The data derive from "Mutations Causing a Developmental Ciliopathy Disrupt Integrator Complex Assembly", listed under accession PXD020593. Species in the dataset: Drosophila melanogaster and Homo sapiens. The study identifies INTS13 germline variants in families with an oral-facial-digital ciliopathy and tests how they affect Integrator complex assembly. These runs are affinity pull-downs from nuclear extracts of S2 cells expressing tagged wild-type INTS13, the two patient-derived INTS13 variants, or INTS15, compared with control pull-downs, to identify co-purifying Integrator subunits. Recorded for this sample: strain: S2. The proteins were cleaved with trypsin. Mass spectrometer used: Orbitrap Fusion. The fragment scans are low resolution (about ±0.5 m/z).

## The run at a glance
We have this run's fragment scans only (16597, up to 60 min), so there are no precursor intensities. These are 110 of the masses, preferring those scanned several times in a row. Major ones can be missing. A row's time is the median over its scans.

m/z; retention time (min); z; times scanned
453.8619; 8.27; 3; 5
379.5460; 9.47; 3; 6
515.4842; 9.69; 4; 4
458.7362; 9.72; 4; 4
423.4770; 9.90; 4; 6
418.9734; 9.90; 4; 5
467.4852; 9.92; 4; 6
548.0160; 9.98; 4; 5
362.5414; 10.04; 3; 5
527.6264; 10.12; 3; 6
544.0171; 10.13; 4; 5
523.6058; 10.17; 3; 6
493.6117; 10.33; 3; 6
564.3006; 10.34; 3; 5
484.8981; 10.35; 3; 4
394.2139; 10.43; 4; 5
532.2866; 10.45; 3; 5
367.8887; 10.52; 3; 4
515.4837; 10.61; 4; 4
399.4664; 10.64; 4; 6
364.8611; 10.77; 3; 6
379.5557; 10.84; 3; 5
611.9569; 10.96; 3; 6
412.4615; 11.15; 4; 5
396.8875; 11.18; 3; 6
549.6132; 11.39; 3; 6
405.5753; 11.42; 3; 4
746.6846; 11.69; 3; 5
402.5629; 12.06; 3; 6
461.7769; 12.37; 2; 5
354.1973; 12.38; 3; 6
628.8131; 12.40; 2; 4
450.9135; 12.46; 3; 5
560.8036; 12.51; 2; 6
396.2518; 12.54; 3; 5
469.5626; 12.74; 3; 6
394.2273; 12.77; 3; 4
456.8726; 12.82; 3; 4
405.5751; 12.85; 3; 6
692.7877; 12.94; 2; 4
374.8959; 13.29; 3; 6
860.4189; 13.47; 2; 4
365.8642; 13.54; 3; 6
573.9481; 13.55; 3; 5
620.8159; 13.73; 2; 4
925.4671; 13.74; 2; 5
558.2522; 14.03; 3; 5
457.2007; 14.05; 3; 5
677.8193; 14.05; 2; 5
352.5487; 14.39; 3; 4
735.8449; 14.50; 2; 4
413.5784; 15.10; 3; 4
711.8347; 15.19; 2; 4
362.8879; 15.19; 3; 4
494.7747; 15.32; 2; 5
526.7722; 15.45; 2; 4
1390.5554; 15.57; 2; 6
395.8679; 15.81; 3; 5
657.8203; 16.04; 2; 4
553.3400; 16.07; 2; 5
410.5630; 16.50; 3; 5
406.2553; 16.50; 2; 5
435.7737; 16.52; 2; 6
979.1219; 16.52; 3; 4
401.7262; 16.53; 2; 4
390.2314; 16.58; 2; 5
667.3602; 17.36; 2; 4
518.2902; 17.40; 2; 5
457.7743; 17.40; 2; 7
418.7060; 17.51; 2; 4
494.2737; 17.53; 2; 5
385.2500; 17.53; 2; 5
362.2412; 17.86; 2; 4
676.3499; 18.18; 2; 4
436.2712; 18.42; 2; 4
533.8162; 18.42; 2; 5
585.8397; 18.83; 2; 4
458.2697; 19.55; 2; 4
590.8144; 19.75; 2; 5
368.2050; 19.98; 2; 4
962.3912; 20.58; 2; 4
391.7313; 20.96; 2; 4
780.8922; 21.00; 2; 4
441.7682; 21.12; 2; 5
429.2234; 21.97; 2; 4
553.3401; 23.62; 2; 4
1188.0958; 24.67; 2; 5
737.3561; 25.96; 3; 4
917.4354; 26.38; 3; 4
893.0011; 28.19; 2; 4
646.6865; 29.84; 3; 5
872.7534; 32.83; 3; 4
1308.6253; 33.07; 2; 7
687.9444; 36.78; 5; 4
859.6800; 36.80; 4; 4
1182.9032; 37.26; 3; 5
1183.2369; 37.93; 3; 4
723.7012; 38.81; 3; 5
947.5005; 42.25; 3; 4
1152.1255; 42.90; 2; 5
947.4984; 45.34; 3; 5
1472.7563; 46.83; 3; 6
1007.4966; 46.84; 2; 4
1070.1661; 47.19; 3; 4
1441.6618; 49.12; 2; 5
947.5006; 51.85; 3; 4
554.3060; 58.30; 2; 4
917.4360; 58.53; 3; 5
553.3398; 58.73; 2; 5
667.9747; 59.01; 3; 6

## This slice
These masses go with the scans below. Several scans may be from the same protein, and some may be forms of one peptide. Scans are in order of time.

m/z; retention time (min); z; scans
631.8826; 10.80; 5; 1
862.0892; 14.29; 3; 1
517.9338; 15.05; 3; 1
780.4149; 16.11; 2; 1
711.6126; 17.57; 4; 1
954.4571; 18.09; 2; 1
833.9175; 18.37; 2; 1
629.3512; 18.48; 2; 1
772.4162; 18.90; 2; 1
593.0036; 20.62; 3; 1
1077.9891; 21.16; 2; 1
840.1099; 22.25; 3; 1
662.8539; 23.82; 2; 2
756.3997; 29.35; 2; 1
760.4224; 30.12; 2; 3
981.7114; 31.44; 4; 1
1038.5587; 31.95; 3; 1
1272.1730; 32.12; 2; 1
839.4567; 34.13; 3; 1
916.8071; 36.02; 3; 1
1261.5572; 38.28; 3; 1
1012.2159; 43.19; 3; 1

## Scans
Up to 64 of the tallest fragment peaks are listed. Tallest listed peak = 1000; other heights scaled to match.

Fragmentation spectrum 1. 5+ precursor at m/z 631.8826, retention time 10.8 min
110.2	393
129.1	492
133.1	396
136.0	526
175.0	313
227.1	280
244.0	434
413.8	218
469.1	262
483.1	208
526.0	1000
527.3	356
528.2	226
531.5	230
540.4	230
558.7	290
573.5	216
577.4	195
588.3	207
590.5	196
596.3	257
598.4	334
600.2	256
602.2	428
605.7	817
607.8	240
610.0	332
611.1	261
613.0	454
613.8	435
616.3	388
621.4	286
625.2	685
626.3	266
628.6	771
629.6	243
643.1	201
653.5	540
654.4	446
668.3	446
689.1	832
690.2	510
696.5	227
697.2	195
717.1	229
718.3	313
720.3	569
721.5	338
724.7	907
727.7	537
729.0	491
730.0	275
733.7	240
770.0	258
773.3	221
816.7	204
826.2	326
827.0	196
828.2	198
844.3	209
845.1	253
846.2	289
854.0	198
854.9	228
Candidate: DQQDHPQHQQHANHMQIQQHYGYMR
Certainty: secure, 99%
From: Max-binding protein MNT (Mnt, M9NGP0)
Fragment ions: {"imm(H)": 110.2, "imm(Y)": 136.0, "y1": 175.0, "b2": 244.0, "y6(2+)": 413.8, "y3": 469.1, "y4": 526.0, "y12(3+)": 531.5, "y9(2+)": 598.4, "y5": 689.1, "y6": 826.2}

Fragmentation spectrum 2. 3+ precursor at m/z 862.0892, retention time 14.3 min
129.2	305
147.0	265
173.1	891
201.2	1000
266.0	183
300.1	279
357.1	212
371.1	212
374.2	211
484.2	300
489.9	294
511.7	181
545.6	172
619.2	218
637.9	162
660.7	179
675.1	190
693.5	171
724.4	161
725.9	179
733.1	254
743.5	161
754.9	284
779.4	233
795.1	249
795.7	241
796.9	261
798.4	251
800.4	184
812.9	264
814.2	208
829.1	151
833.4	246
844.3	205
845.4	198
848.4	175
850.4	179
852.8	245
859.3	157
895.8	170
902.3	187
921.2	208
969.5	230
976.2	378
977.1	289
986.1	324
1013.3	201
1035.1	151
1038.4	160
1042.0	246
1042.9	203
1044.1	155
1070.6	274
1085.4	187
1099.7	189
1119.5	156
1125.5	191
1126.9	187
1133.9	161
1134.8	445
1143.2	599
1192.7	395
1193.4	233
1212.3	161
Candidate: SLVSDIQQNHNEELNSHQHQVK
Certainty: secure, 99%
From: GIGYF family protein Gyf (Gyf, Q7KQM6)
Fragment ions: {"y1-H2O": 129.2, "y1": 147.0, "a2": 173.1, "b2": 201.2, "b3": 300.1, "y3-NH3": 357.1, "y3": 374.2, "b5-H2O": 484.2, "b11(2+)": 619.2, "y11(2+)": 675.1, "y13(2+)": 800.4, "y15(2+)": 921.2, "y17(2+)": 1042.0, "y18(2+)": 1099.7, "y19(2+)": 1143.2, "y20(2+)": 1192.7}

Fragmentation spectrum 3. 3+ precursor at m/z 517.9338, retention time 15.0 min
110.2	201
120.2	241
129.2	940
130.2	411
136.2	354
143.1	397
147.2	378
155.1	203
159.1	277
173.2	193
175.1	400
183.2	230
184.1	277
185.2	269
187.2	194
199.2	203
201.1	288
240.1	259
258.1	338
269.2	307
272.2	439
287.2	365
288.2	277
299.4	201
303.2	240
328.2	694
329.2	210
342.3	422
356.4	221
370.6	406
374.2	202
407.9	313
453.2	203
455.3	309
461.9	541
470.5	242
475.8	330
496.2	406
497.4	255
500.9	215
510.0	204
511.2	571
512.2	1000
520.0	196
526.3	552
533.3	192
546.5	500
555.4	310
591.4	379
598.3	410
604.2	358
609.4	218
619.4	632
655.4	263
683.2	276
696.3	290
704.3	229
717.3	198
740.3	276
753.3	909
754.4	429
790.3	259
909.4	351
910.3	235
Candidate: GSGIGAAEGVGSISHPR
Certainty: secure, 99%
From: GIGYF family protein Gyf (Gyf, Q7KQM6)
Fragment ions: {"imm(H)": 110.2, "y1": 175.1, "b3-H2O": 184.1, "y2": 272.2, "y11(3+)": 370.6, "y9(2+)": 455.3, "y4": 496.2, "precursor-H2O(3+)": 512.2, "y10(2+) or b13-H2O(2+)": 520.0, "y11(2+)": 555.4, "y5": 609.4, "y13(2+)": 619.4, "y6": 696.3, "y15(2+)": 704.3, "y7": 753.3, "y7+i": 754.4, "y9": 909.4, "y9+i": 910.3}

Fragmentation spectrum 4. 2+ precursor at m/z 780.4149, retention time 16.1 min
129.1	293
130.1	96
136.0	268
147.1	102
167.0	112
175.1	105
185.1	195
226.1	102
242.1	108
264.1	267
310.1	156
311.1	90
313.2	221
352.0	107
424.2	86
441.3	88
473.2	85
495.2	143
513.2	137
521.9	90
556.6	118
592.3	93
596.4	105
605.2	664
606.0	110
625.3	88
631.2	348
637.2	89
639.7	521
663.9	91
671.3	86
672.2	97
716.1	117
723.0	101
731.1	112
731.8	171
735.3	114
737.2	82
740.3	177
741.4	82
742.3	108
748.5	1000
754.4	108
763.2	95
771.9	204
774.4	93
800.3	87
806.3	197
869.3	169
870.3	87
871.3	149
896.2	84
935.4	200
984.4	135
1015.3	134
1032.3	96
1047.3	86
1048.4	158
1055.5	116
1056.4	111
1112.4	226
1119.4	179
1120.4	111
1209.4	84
Candidate: KALQALEAANM[+15.9949]VER
Certainty: secure, 99%
From: Small ribosomal subunit protein eS19B (RpS19b, Q7KS38)
Fragment ions: {"y1": 175.1, "b3": 313.2, "b4-NH3": 424.2, "b4": 441.3, "b5-NH3": 495.2, "b6": 625.3, "y6": 735.3, "b7": 754.4, "y7": 806.3, "y8": 935.4, "y9": 1048.4, "y10": 1119.4, "y10+i": 1120.4}

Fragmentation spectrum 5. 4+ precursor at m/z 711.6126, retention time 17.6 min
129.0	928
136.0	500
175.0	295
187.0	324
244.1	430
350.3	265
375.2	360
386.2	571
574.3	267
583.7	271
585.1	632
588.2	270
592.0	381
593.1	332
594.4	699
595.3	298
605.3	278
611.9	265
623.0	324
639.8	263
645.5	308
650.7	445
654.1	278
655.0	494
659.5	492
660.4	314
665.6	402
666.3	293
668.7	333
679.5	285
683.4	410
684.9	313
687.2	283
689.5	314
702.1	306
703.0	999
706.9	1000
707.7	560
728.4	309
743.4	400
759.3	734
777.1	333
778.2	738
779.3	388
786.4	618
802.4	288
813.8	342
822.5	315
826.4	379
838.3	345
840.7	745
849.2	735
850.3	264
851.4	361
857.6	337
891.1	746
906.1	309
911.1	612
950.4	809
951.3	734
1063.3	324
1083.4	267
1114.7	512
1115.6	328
Candidate: IC[+57.0215]TLKPTEPEHHSIHLTAGENFVGR
Certainty: secure, 99%
From: RE13646p (PNKP, Q8MZ20)
Fragment ions: {"y1": 175.0, "b3": 375.2, "y5-H2O": 574.3, "b10(2+)": 585.1, "a5 or b15-H2O(3+)": 588.2, "y5": 592.0, "b15(3+)": 594.4, "b11(2+)": 654.1, "b18(3+)": 689.5, "y20(3+)": 743.4, "y7": 778.2, "y7+i": 779.3, "b14(2+)": 822.5, "y15(2+) or b22(3+)": 838.3, "y8": 849.2, "y8+i": 850.3, "y23(3+)": 857.6, "b15(2+)": 891.1, "y9": 950.4, "y10": 1063.3, "y20(2+)": 1114.7}

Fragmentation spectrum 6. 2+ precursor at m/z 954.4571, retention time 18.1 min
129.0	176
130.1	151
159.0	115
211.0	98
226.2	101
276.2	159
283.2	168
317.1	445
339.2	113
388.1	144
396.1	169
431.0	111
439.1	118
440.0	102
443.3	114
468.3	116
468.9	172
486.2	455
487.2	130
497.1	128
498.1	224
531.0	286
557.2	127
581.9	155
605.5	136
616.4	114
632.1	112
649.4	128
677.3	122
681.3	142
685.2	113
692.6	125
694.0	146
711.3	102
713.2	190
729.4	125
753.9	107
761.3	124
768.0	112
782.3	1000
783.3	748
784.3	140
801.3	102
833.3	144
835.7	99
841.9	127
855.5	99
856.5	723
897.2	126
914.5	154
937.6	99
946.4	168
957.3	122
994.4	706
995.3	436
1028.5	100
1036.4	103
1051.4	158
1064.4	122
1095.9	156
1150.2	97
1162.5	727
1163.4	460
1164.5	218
Candidate: SNDVDTNPAPDPQAPITR
Certainty: secure, 99%
From: GM29110p (cdc2rk-RA, C6SUX7)
Fragment ions: {"y2": 276.2, "b3": 317.1, "a4": 388.1, "y4-H2O": 468.3, "y4": 486.2, "y4+i": 487.2, "b5": 531.0, "y5": 557.2, "y11(2+)": 581.9, "b6": 632.1, "y6": 685.2, "y7": 782.3, "b9-NH3": 897.2, "y9": 994.4, "y9+i": 995.3, "y11": 1162.5, "y11+i": 1163.4}

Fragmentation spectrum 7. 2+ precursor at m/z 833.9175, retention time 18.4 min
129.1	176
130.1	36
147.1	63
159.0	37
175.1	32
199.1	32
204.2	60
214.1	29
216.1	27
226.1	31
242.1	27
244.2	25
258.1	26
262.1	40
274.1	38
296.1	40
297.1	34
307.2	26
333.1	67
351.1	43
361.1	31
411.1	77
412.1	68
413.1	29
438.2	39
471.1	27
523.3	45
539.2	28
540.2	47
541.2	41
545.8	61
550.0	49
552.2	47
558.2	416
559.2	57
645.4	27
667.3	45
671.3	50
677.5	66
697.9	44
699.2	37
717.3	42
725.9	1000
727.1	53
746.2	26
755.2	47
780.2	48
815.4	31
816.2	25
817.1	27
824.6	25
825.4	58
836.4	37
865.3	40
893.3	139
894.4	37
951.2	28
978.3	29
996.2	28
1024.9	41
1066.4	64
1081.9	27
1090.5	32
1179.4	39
Candidate: ESPPTDQQIIPQADK
Certainty: secure, 99%
From: Max-binding protein MNT (Mnt, M9NGP0)
Fragment ions: {"y1-H2O": 129.1, "y1": 147.1, "y2": 262.1, "b3-H2O": 296.1, "y3": 333.1, "b4": 411.1, "y5-H2O": 540.2, "y5": 558.2, "y5+i": 559.2, "y6": 671.3, "y13(2+)": 725.9, "b7": 755.2, "b8-H2O": 865.3, "b9-H2O": 978.3}

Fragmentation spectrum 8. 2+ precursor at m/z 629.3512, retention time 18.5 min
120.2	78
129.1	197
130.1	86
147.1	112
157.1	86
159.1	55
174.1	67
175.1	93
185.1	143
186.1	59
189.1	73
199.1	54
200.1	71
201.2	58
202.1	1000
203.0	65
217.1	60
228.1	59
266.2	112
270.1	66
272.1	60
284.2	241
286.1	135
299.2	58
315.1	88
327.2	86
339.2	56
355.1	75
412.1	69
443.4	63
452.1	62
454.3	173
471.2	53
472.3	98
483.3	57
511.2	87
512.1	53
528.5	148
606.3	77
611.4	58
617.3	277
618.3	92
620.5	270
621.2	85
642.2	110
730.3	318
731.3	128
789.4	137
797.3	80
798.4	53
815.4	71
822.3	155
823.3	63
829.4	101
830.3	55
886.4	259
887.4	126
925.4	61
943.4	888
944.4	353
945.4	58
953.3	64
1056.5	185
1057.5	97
Candidate: SNIGGVIYGLHK
Certainty: secure, 99%
From: Max-binding protein MNT (Mnt, M9NGP0)
Fragment ions: {"y1-H2O": 129.1, "y1": 147.1, "a2": 174.1, "b2-NH3": 185.1, "b2": 202.1, "y2-H2O": 266.2, "y2": 284.2, "b3": 315.1, "b4-NH3": 355.1, "b5-NH3": 412.1, "y4": 454.3, "y9(2+)": 472.3, "b6-NH3": 511.2, "y5": 617.3, "y5+i": 618.3, "precursor-H2O(2+)": 620.5, "precursor-NH3(2+)": 621.2, "y6": 730.3, "y6+i": 731.3, "y7": 829.4, "y7+i": 830.3, "y8": 886.4, "y8+i": 887.4, "y9-H2O": 925.4, "y9": 943.4, "y9+i": 944.4, "y10": 1056.5, "y10+i": 1057.5}

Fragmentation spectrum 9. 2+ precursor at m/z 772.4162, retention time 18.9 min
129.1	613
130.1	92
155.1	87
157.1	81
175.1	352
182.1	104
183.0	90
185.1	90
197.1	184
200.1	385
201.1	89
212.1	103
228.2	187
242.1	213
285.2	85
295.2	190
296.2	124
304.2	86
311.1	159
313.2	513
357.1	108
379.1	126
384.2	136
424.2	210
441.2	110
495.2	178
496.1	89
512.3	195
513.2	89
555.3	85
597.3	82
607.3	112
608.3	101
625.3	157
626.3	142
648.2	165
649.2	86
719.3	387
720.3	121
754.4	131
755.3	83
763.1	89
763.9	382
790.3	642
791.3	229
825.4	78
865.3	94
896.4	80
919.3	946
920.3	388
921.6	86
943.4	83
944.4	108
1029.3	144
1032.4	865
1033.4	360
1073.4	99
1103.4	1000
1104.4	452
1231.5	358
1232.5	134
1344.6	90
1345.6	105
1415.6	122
Relative to scan 4, the neutral mass is about 16.00 Da lighter. The peaks in common include that scan's b3, b4, b6, b7 and y1. Moved by the same mass: scan 4's y6 to 719.3, y7 to 790.3, y8 to 919.3, y9 to 1032.4, y10 to 1103.4.
Candidate: KALQALEAANMVER
Certainty: secure, 99%
From: Small ribosomal subunit protein eS19B (RpS19b, Q7KS38)
Fragment ions: {"y1-H2O": 157.1, "y1": 175.1, "b2-H2O": 182.1, "b2": 200.1, "a3": 285.2, "b3-H2O": 295.2, "y2": 304.2, "b3": 313.2, "b4-NH3": 424.2, "b4": 441.2, "b5-NH3": 495.2, "b5": 512.3, "b5+i": 513.2, "a6": 597.3, "b6-H2O": 607.3, "b6": 625.3, "y5": 648.2, "y5+i": 649.2, "y6": 719.3, "y6+i": 720.3, "b7": 754.4, "b7+i": 755.3, "y7": 790.3, "y7+i": 791.3, "b8": 825.4, "b9": 896.4, "y8": 919.3, "y8+i": 920.3, "y9": 1032.4, "y9+i": 1033.4, "y10": 1103.4, "y10+i": 1104.4, "y11": 1231.5, "y11+i": 1232.5, "y12": 1344.6, "y13": 1415.6}

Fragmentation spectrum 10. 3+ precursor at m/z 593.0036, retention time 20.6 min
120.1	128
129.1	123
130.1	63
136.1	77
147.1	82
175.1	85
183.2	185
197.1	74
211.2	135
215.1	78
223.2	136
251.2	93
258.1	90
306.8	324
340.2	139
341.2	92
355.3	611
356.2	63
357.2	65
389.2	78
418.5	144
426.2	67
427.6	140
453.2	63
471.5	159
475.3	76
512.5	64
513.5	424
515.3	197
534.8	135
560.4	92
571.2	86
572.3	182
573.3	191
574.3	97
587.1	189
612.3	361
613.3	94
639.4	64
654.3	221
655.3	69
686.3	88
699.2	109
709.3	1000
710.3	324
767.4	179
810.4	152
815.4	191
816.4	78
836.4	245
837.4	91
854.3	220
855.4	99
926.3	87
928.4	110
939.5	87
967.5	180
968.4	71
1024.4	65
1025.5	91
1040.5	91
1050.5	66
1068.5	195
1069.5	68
Candidate: SLRPAEISLTPPPAATR
Certainty: secure, 99%
From: Max-binding protein MNT (Mnt, M9NGP0)
Fragment ions: {"y1": 175.1, "y5(2+) or y2-H2O": 258.1, "y6(2+)": 306.8, "b3-NH3": 340.2, "y7(2+)": 355.3, "b3": 357.2, "a4": 426.2, "b8(2+)": 427.6, "y9-H2O(2+)": 453.2, "b9-H2O(2+)": 475.3, "y5": 515.3, "b10(2+)": 534.8, "precursor-H2O(3+)": 587.1, "y6": 612.3, "y6+i": 613.3, "b6": 654.3, "b6+i": 655.3, "y7": 709.3, "y7+i": 710.3, "b7": 767.4, "y8": 810.4, "b8-H2O or y16-H2O(2+)": 836.4, "b8": 854.3, "b8+i": 855.4, "b9": 967.5, "b9+i": 968.4, "b10-H2O": 1050.5, "b10": 1068.5, "b10+i": 1069.5}

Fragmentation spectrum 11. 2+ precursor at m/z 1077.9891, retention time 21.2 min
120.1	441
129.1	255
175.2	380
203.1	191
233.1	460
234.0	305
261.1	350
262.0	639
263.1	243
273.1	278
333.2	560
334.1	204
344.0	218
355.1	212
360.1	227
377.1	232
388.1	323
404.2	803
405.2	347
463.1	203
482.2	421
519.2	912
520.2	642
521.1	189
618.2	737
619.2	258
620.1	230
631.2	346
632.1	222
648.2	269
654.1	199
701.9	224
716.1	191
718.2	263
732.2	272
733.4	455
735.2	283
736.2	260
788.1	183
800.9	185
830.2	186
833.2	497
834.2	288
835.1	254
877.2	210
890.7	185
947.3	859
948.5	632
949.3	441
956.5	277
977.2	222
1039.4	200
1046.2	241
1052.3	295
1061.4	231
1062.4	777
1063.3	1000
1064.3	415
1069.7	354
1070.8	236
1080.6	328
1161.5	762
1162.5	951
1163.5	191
Candidate: FLDSGQSC[+57.0215]VVDNTNVDAASR
Certainty: secure, 99%
From: RE13646p (PNKP, Q8MZ20)
Fragment ions: {"y1": 175.2, "a2": 233.1, "b2": 261.1, "y2": 262.0, "y3": 333.2, "y4": 404.2, "b4": 463.1, "y5": 519.2, "y6": 618.2, "y6+i": 619.2, "b6-NH3 or y12(2+)": 631.2, "b6": 648.2, "y13-H2O(2+)": 701.9, "b7-NH3": 718.2, "y7": 732.2, "b7": 735.2, "y8": 833.2, "y8+i": 834.2, "b8-H2O": 877.2, "y9": 947.3, "y9+i": 948.5, "y10": 1062.4, "y11": 1161.5}

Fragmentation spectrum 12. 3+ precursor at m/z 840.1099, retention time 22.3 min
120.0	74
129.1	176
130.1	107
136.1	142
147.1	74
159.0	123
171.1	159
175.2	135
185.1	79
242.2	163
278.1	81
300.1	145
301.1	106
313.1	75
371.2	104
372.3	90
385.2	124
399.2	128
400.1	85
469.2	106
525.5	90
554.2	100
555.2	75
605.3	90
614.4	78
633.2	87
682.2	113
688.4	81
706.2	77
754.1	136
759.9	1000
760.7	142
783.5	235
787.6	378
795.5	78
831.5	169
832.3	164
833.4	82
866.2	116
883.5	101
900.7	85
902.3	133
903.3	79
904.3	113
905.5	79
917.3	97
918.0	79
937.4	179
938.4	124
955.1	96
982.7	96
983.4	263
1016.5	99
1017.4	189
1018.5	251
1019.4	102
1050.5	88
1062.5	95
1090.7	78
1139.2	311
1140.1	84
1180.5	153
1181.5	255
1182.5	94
Candidate: VAAPGSAGGQTTQQTLIAALQHNQR
Certainty: secure, 99%
From: Helicase domino (dom, Q9NDJ2)
Fragment ions: {"b2": 171.1, "y1": 175.2, "b3": 242.2, "y4 or b7": 554.2, "y5": 682.2, "y22(3+)": 759.9, "y6": 795.5, "y8": 937.4, "y8+i": 938.4, "y18(2+) or b21(2+)": 983.4, "y19(2+)": 1018.5, "y9": 1050.5, "y20(2+)": 1062.5, "y21(2+)": 1090.7, "y22(2+)": 1139.2}

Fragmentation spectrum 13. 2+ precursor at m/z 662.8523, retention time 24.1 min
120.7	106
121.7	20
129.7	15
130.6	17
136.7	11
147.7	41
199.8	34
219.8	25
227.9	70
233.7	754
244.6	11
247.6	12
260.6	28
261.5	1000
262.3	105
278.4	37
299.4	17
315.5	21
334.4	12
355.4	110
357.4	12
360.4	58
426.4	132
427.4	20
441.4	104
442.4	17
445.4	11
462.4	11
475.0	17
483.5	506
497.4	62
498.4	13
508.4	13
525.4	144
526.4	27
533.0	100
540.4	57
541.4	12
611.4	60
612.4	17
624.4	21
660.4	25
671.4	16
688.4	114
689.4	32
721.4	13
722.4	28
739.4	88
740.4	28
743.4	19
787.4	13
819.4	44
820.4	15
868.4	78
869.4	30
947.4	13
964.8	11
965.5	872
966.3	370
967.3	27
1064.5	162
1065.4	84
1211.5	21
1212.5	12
Candidate: IFVPEQAVYMK
Certainty: secure, 99%
From: Small ribosomal subunit protein eS19B (RpS19b, Q7KS38)
Fragment ions: {"b2": 261.5, "y2": 278.4, "b3": 360.4, "y3": 441.4, "y3+i": 442.4, "y8(2+)": 483.5, "y9(2+)": 533.0, "y4": 540.4, "y4+i": 541.4, "y5": 611.4, "y5+i": 612.4, "y6-NH3": 722.4, "y6": 739.4, "y6+i": 740.4, "y7": 868.4, "y7+i": 869.4, "y8": 965.5, "y8+i": 966.3, "y9": 1064.5, "y9+i": 1065.4, "y10": 1211.5, "y10+i": 1212.5}

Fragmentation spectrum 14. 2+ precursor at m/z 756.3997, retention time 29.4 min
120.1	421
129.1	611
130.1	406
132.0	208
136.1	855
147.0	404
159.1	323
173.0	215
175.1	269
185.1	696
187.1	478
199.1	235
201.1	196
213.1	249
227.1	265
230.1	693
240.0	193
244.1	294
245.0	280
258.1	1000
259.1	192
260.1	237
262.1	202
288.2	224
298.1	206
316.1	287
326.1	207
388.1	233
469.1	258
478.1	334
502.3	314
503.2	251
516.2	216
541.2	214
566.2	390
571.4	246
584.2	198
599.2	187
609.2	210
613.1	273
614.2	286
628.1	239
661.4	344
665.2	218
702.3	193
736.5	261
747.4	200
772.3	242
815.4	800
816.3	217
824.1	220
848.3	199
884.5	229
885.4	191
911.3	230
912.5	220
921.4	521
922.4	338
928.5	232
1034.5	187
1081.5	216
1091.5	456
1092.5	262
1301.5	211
Candidate: AWYGLGQAYEIIK
Certainty: secure, 99%
From: Cyclosome subunit 8 (cdc23-RA, B8A417)
Fragment ions: {"y1-H2O": 129.1, "imm(Y)": 136.1, "y1": 147.0, "imm(W)": 159.1, "a2": 230.1, "b2-H2O": 240.0, "b2": 258.1, "y2": 260.1, "b4": 478.1, "y4": 502.3, "y5": 665.2, "precursor-H2O(2+)": 747.4, "y8": 921.4, "y8+i": 922.4, "y9": 1034.5, "y10": 1091.5, "y10+i": 1092.5}

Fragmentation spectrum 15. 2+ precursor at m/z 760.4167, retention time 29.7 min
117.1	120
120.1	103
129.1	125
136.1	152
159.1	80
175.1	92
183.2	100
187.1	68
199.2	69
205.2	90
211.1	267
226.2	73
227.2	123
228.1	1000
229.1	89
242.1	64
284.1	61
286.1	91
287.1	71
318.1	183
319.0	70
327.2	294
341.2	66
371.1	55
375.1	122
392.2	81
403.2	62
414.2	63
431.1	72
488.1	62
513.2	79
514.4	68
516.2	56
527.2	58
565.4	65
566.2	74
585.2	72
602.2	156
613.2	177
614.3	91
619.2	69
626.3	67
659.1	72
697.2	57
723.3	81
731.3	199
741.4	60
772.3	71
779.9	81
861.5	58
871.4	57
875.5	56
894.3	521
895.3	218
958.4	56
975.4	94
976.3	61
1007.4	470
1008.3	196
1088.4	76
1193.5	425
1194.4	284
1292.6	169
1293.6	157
Candidate: VQVWLYENISLR
Certainty: secure, 99%
From: Probable small nuclear ribonucleoprotein E (SmE, Q9VLV5)
Fragment ions: {"imm(Y)": 136.1, "imm(W)": 159.1, "y1": 175.1, "b2-NH3": 211.1, "b2": 228.1, "b3": 327.2, "y3": 375.1, "y4": 488.1, "b4": 513.2, "y5-NH3": 585.2, "y5": 602.2, "b5": 626.3, "y6": 731.3, "b6-NH3": 772.3, "y7": 894.3, "y7+i": 895.3, "y8": 1007.4, "y8+i": 1008.3, "y9": 1193.5, "y9+i": 1194.4, "y10": 1292.6, "y10+i": 1293.6}

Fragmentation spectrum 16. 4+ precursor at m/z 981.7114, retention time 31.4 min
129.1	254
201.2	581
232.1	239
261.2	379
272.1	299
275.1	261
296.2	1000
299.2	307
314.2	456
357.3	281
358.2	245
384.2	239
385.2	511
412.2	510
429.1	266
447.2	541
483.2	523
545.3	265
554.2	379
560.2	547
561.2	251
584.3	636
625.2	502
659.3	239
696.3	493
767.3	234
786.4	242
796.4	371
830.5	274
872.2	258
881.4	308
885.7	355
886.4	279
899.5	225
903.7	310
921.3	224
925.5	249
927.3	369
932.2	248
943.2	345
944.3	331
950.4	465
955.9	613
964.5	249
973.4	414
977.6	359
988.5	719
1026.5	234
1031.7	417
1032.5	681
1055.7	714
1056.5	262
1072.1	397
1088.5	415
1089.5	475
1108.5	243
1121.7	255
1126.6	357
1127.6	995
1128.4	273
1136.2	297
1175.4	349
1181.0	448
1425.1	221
Candidate: LSLAC[+57.0215]GGTAMNSFDDLQEEHLGYAGVVYEHVLGENK
Certainty: secure, 99%
From: Chaperonin containing TCP1 subunit 6 (CCT6, Q9VXQ5)
Fragment ions: {"y1-H2O": 129.1, "b2": 201.2, "y2": 261.2, "b3": 314.2, "a4": 357.3, "b4": 385.2, "y4-H2O": 429.1, "y4": 447.2, "b5": 545.3, "y5": 560.2, "y5+i": 561.2, "b7 or y6": 659.3, "y7": 796.4, "y23(3+)": 872.2, "y24(3+)": 921.3, "y8": 925.5, "y17(2+)": 943.2, "y25(3+)": 950.4, "b18(2+)": 955.9, "y26(3+)": 988.5, "y28(3+)": 1055.7, "y19(2+)": 1072.1, "y9": 1088.5, "y30(3+)": 1108.5, "y20(2+)": 1136.2, "y25(2+)": 1425.1}

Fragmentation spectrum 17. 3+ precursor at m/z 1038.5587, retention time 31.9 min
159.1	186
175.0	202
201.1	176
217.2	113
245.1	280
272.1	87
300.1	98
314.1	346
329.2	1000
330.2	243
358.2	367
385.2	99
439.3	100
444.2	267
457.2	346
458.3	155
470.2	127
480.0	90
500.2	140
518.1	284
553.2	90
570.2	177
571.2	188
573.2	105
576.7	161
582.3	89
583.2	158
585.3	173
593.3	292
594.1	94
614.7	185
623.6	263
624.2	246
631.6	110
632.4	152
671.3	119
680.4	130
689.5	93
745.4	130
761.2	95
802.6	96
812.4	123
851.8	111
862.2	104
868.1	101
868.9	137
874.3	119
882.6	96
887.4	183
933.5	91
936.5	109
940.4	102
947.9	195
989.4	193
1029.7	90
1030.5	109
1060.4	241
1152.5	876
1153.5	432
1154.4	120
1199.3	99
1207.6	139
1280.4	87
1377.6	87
Candidate: TLQHLPATATETLPFLVQPDQEILQPGR
Certainty: secure, 99%
From: Mediator of RNA polymerase II transcription subunit 14 (MED14, Q9W0P8)
Fragment ions: {"y1": 175.0, "y3": 329.2, "y4": 457.2, "y5-NH3": 553.2, "y5": 570.2, "b11(2+)": 582.3, "b5": 593.3, "b5+i": 594.1, "b13(2+)": 689.5, "b7": 761.2, "b15-H2O(2+)": 802.6, "y7": 812.4, "b16(2+)": 868.1, "y15(2+)": 868.9, "b9": 933.5, "y8": 940.4, "b19(2+)": 1030.5, "y10": 1152.5, "y10+i": 1153.5}

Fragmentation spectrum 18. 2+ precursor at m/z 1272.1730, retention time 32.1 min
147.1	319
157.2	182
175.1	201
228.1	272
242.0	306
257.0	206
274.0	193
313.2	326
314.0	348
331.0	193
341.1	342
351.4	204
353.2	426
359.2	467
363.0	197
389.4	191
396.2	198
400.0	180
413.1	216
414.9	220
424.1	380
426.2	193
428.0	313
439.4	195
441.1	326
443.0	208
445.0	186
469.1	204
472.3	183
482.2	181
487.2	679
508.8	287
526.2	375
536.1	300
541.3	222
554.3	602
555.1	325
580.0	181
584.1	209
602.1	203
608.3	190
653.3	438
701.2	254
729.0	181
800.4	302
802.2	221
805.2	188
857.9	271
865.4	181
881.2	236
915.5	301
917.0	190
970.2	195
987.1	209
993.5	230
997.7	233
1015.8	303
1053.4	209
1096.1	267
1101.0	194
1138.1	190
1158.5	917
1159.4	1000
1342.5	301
Candidate: ALQQLVSSGESTALPSQDLMQIVK
Certainty: probable, 90%
From: Integrator complex subunit 15 (IntS15, Q9VPF9)
Fragment ions: {"y1": 147.1, "y2-H2O": 228.1, "b3": 313.2, "y3-H2O": 341.1, "y3": 359.2, "a4": 413.1, "b4-NH3": 424.1, "b4": 441.1, "y4": 487.2, "b5": 554.3, "b6": 653.3, "y10": 1158.5, "y12": 1342.5}

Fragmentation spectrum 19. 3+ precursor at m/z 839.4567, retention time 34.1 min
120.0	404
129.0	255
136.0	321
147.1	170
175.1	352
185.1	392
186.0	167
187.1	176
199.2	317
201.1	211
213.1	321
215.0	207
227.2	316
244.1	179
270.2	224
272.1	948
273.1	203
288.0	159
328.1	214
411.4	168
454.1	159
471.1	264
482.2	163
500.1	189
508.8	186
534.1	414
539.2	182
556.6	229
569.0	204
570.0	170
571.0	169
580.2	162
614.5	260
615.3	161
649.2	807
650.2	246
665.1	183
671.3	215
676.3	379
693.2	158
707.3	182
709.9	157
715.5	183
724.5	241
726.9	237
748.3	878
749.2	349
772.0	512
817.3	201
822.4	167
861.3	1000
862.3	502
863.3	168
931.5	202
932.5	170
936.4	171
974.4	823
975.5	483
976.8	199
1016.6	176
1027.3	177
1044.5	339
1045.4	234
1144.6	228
Candidate: KQILNSC[+57.0215]SIIASNLLLVDEVMR
Certainty: secure, 99%
From: Chaperonin containing TCP1 subunit 6 (CCT6, Q9VXQ5)
Fragment ions: {"b2(2+)": 129.0, "y1": 175.1, "y2-H2O": 288.0, "y4": 534.1, "b5-NH3": 580.2, "y5": 649.2, "y5+i": 650.2, "y12-H2O(2+)": 671.3, "b13(2+)": 715.5, "y6": 748.3, "y6+i": 749.2, "b14(2+)": 772.0, "y7": 861.3, "y7+i": 862.3, "b8": 931.5, "y8": 974.4, "y8+i": 975.5, "b9": 1044.5, "b9+i": 1045.4}

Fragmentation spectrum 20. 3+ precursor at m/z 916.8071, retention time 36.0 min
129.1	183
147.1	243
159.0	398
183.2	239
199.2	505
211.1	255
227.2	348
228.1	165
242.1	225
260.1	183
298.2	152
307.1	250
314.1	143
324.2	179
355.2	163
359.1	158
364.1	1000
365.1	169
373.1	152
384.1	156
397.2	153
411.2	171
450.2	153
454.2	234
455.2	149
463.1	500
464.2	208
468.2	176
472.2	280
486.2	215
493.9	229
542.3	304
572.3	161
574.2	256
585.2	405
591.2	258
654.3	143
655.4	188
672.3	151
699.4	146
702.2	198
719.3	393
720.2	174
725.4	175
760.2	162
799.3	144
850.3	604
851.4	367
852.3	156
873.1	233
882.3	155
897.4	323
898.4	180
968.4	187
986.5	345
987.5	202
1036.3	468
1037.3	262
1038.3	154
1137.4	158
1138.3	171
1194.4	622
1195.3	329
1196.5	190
Candidate: LISTAVSGSVAPLLSSAGTWMQQVGC[+57.0215]K
Certainty: secure, 99%
From: Integrator complex subunit 15 (IntS15, Q9VPF9)
Fragment ions: {"y1-H2O": 129.1, "y1": 147.1, "imm(W)": 159.0, "a2": 199.2, "b2": 227.2, "y2": 307.1, "b3": 314.1, "y3": 364.1, "y3+i": 365.1, "b4-H2O": 397.2, "y4": 463.1, "y4+i": 464.2, "b5-H2O": 468.2, "b5": 486.2, "b12(2+)": 542.3, "y5-NH3": 574.2, "b6": 585.2, "y5": 591.2, "b7-H2O": 654.3, "b14(2+)": 655.4, "b7": 672.3, "b15(2+)": 699.4, "y6": 719.3, "y7": 850.3, "y7+i": 851.4, "y16(2+)": 882.3, "b10-H2O": 897.4, "b10-H2O+i": 898.4, "b11-H2O": 968.4, "b11": 986.5, "b11+i": 987.5, "y8": 1036.3, "y8+i": 1037.3, "y9": 1137.4, "y10": 1194.4, "y10+i": 1195.3}

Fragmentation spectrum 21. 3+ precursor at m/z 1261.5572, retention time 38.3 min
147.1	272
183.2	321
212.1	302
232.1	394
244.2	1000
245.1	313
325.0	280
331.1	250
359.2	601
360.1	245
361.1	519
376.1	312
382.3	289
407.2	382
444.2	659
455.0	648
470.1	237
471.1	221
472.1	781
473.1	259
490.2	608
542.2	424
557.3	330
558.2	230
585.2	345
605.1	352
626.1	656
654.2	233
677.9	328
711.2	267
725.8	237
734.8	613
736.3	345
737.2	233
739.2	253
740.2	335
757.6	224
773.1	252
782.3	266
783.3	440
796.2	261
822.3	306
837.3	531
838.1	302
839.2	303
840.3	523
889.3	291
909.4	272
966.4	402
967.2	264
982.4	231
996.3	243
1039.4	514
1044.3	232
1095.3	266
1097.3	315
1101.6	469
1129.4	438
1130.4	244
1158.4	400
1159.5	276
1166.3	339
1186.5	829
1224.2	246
Candidate: LPNFLSVVTHPFDPETYEDEIDEEETMDEEGR
Certainty: secure, 99%
From: Another transcription unit protein (Atu, Q94546)
Fragment ions: {"y2": 232.1, "b3": 325.0, "y3": 361.1, "b4": 472.1, "y4": 490.2, "b5": 585.2, "y5": 605.1, "y6": 736.3, "y7": 837.3, "y7+i": 838.1, "y8": 966.4, "y8+i": 967.2, "b18(2+)": 1044.3, "y9": 1095.3, "b19(2+)": 1101.6, "y19(2+)": 1158.4, "b20(2+)": 1166.3, "y31(3+) or y10": 1224.2}

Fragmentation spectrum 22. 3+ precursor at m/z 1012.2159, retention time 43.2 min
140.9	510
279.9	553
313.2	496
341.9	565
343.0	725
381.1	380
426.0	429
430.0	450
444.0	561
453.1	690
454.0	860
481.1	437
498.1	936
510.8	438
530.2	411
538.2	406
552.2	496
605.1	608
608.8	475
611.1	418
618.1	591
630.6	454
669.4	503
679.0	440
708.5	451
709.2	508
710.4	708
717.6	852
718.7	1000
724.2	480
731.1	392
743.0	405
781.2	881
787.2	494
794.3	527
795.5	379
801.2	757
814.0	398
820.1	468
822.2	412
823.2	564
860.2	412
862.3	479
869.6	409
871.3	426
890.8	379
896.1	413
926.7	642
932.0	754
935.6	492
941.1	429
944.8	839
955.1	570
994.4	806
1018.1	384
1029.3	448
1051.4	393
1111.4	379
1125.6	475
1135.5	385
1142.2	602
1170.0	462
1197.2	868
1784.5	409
Candidate: no peptide assigned

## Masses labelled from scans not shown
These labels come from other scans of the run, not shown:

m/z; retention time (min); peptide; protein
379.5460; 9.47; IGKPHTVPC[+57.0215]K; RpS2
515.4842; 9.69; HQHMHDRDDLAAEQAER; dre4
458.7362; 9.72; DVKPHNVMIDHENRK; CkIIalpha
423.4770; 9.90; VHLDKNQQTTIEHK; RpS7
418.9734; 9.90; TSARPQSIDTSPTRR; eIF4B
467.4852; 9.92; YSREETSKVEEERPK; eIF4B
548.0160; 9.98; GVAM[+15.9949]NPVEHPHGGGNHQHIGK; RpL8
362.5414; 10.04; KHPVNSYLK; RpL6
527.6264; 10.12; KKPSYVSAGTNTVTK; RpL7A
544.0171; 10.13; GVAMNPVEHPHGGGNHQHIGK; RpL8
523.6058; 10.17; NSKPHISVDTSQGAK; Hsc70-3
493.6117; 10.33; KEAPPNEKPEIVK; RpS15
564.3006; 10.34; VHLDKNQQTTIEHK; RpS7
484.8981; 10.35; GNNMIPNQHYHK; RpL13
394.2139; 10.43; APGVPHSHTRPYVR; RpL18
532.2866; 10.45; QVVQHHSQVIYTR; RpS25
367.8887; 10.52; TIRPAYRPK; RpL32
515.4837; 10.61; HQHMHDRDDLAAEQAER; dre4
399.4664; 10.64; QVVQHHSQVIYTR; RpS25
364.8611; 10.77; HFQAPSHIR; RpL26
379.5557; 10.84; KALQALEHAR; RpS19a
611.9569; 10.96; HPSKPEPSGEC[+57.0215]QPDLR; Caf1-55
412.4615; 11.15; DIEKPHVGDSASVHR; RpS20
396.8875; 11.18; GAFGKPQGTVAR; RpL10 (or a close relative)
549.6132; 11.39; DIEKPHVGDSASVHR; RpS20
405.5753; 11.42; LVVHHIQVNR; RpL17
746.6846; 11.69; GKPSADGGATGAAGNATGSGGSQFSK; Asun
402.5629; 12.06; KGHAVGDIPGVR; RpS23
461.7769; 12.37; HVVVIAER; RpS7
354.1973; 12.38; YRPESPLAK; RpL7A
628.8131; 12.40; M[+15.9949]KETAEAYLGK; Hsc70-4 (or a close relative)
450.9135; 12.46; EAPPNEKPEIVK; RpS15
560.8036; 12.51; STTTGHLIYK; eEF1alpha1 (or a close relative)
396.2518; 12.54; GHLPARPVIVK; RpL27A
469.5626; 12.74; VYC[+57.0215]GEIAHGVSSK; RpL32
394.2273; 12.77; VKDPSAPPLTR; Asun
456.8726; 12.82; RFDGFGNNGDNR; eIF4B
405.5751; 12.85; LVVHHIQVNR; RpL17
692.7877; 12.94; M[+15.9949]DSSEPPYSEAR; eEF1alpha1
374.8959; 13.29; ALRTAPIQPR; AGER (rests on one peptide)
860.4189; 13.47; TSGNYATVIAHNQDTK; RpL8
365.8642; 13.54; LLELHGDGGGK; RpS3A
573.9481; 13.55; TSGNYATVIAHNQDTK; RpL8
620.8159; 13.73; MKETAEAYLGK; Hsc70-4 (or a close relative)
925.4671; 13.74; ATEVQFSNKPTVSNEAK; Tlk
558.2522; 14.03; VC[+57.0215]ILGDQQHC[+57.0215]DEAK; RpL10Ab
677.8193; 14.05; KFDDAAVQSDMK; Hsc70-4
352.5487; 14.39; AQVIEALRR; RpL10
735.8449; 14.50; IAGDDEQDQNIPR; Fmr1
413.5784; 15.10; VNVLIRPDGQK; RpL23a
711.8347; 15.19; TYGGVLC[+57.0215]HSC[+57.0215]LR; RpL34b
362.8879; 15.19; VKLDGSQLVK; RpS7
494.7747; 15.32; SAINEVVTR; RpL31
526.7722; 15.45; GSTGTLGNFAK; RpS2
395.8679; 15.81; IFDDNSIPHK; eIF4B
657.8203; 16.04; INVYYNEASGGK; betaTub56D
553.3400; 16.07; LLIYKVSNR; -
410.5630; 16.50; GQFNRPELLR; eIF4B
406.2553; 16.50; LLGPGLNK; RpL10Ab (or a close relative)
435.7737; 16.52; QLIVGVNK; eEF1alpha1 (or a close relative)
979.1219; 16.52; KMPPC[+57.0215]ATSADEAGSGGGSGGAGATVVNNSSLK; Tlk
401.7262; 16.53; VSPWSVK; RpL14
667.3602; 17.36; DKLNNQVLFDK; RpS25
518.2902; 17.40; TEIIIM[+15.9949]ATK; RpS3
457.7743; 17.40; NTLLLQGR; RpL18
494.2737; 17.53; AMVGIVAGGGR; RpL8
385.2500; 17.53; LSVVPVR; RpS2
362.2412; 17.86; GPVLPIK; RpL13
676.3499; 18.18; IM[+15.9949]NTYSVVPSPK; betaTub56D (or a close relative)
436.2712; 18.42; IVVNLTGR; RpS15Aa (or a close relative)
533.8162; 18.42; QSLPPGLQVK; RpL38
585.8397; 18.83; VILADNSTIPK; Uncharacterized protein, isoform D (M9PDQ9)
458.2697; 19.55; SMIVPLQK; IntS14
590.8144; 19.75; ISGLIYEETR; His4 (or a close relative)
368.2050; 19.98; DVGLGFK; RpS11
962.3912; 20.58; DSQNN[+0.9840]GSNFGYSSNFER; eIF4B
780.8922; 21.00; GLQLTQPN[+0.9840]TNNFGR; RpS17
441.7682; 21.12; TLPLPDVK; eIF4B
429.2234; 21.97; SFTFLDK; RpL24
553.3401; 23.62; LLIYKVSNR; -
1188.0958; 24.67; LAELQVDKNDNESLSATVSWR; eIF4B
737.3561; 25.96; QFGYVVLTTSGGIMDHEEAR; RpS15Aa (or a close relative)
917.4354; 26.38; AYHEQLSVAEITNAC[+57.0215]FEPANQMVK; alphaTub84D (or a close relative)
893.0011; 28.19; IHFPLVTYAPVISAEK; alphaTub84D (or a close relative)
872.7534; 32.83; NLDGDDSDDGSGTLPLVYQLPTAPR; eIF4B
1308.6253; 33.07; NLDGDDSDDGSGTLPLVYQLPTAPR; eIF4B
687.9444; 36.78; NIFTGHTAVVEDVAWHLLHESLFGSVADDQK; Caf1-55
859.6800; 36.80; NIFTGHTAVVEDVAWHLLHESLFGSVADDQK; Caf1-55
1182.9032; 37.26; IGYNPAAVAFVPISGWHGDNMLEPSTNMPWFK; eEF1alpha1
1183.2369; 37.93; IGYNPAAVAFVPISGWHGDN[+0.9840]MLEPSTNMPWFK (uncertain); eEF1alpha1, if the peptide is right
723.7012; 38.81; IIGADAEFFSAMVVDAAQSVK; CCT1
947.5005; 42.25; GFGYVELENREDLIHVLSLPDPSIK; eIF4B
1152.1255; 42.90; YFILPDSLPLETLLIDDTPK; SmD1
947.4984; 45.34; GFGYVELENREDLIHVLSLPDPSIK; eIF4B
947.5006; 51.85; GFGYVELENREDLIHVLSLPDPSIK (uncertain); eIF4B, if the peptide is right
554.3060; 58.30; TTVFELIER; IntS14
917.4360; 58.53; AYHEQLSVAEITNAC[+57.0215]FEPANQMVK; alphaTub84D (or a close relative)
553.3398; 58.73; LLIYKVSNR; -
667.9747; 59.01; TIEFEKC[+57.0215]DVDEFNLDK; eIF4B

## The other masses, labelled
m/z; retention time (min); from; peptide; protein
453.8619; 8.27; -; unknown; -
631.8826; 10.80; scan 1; DQQDHPQHQQHANHMQIQQHYGYMR; Mnt
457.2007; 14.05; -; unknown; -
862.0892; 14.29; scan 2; SLVSDIQQNHNEELNSHQHQVK; Gyf
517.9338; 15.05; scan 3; GSGIGAAEGVGSISHPR; Gyf
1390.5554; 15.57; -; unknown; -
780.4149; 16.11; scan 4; KALQALEAANM[+15.9949]VER; RpS19b
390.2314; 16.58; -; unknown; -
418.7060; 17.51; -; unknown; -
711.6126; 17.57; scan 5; IC[+57.0215]TLKPTEPEHHSIHLTAGENFVGR; PNKP
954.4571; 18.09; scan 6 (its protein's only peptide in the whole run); SNDVDTNPAPDPQAPITR; cdc2rk-RA (rests on one peptide)
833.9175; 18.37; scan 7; ESPPTDQQIIPQADK; Mnt
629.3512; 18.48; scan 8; SNIGGVIYGLHK; Mnt
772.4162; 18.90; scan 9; KALQALEAANMVER; RpS19b
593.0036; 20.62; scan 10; SLRPAEISLTPPPAATR; Mnt
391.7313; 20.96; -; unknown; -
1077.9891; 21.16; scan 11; FLDSGQSC[+57.0215]VVDNTNVDAASR; PNKP
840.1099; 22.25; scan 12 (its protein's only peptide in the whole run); VAAPGSAGGQTTQQTLIAALQHNQR; dom (rests on one peptide)
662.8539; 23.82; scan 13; IFVPEQAVYMK; RpS19b
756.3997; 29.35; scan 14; AWYGLGQAYEIIK; cdc23-RA
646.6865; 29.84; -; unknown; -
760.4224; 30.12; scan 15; VQVWLYENISLR; SmE
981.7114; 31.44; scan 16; LSLAC[+57.0215]GGTAMNSFDDLQEEHLGYAGVVYEHVLGENK; CCT6
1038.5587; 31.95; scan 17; TLQHLPATATETLPFLVQPDQEILQPGR; MED14
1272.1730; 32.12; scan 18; ALQQLVSSGESTALPSQDLMQIVK; IntS15
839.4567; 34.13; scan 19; KQILNSC[+57.0215]SIIASNLLLVDEVMR; CCT6
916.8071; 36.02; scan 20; LISTAVSGSVAPLLSSAGTWMQQVGC[+57.0215]K; IntS15
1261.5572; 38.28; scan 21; LPNFLSVVTHPFDPETYEDEIDEEETMDEEGR; Atu
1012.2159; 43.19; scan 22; unknown; -
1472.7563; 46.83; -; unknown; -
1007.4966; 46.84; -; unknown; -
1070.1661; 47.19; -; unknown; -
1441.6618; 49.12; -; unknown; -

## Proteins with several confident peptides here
- Scans 1, 7, 8 and 10: 4 peptides of Max-binding protein MNT (Mnt, M9NGP0). These scans cover residues 323-339, 361-397 and 541-555 of its 790 residues.
- Scans 2 and 3: 2 peptides of GIGYF family protein Gyf (Gyf, Q7KQM6). These scans cover residues 306-322 and 1022-1043 of its 1574 residues.
- Scans 4, 9 and 13: 2 peptides of Small ribosomal subunit protein eS19B (RpS19b, Q7KS38). These scans cover residues 28-38 and 102-115 of its 155 residues.
- Scans 5 and 11: 2 peptides of RE13646p (PNKP, Q8MZ20). These scans cover residues 22-46 and 412-431 of its 523 residues.
- Scans 16 and 19: 2 peptides of Chaperonin containing TCP1 subunit 6 (CCT6, Q9VXQ5). These scans cover residues 326-361 and 504-525 of its 533 residues.
- Scans 18 and 20: 2 peptides of Integrator complex subunit 15 (IntS15, Q9VPF9). These scans cover residues 124-150 and 280-303 of its 373 residues.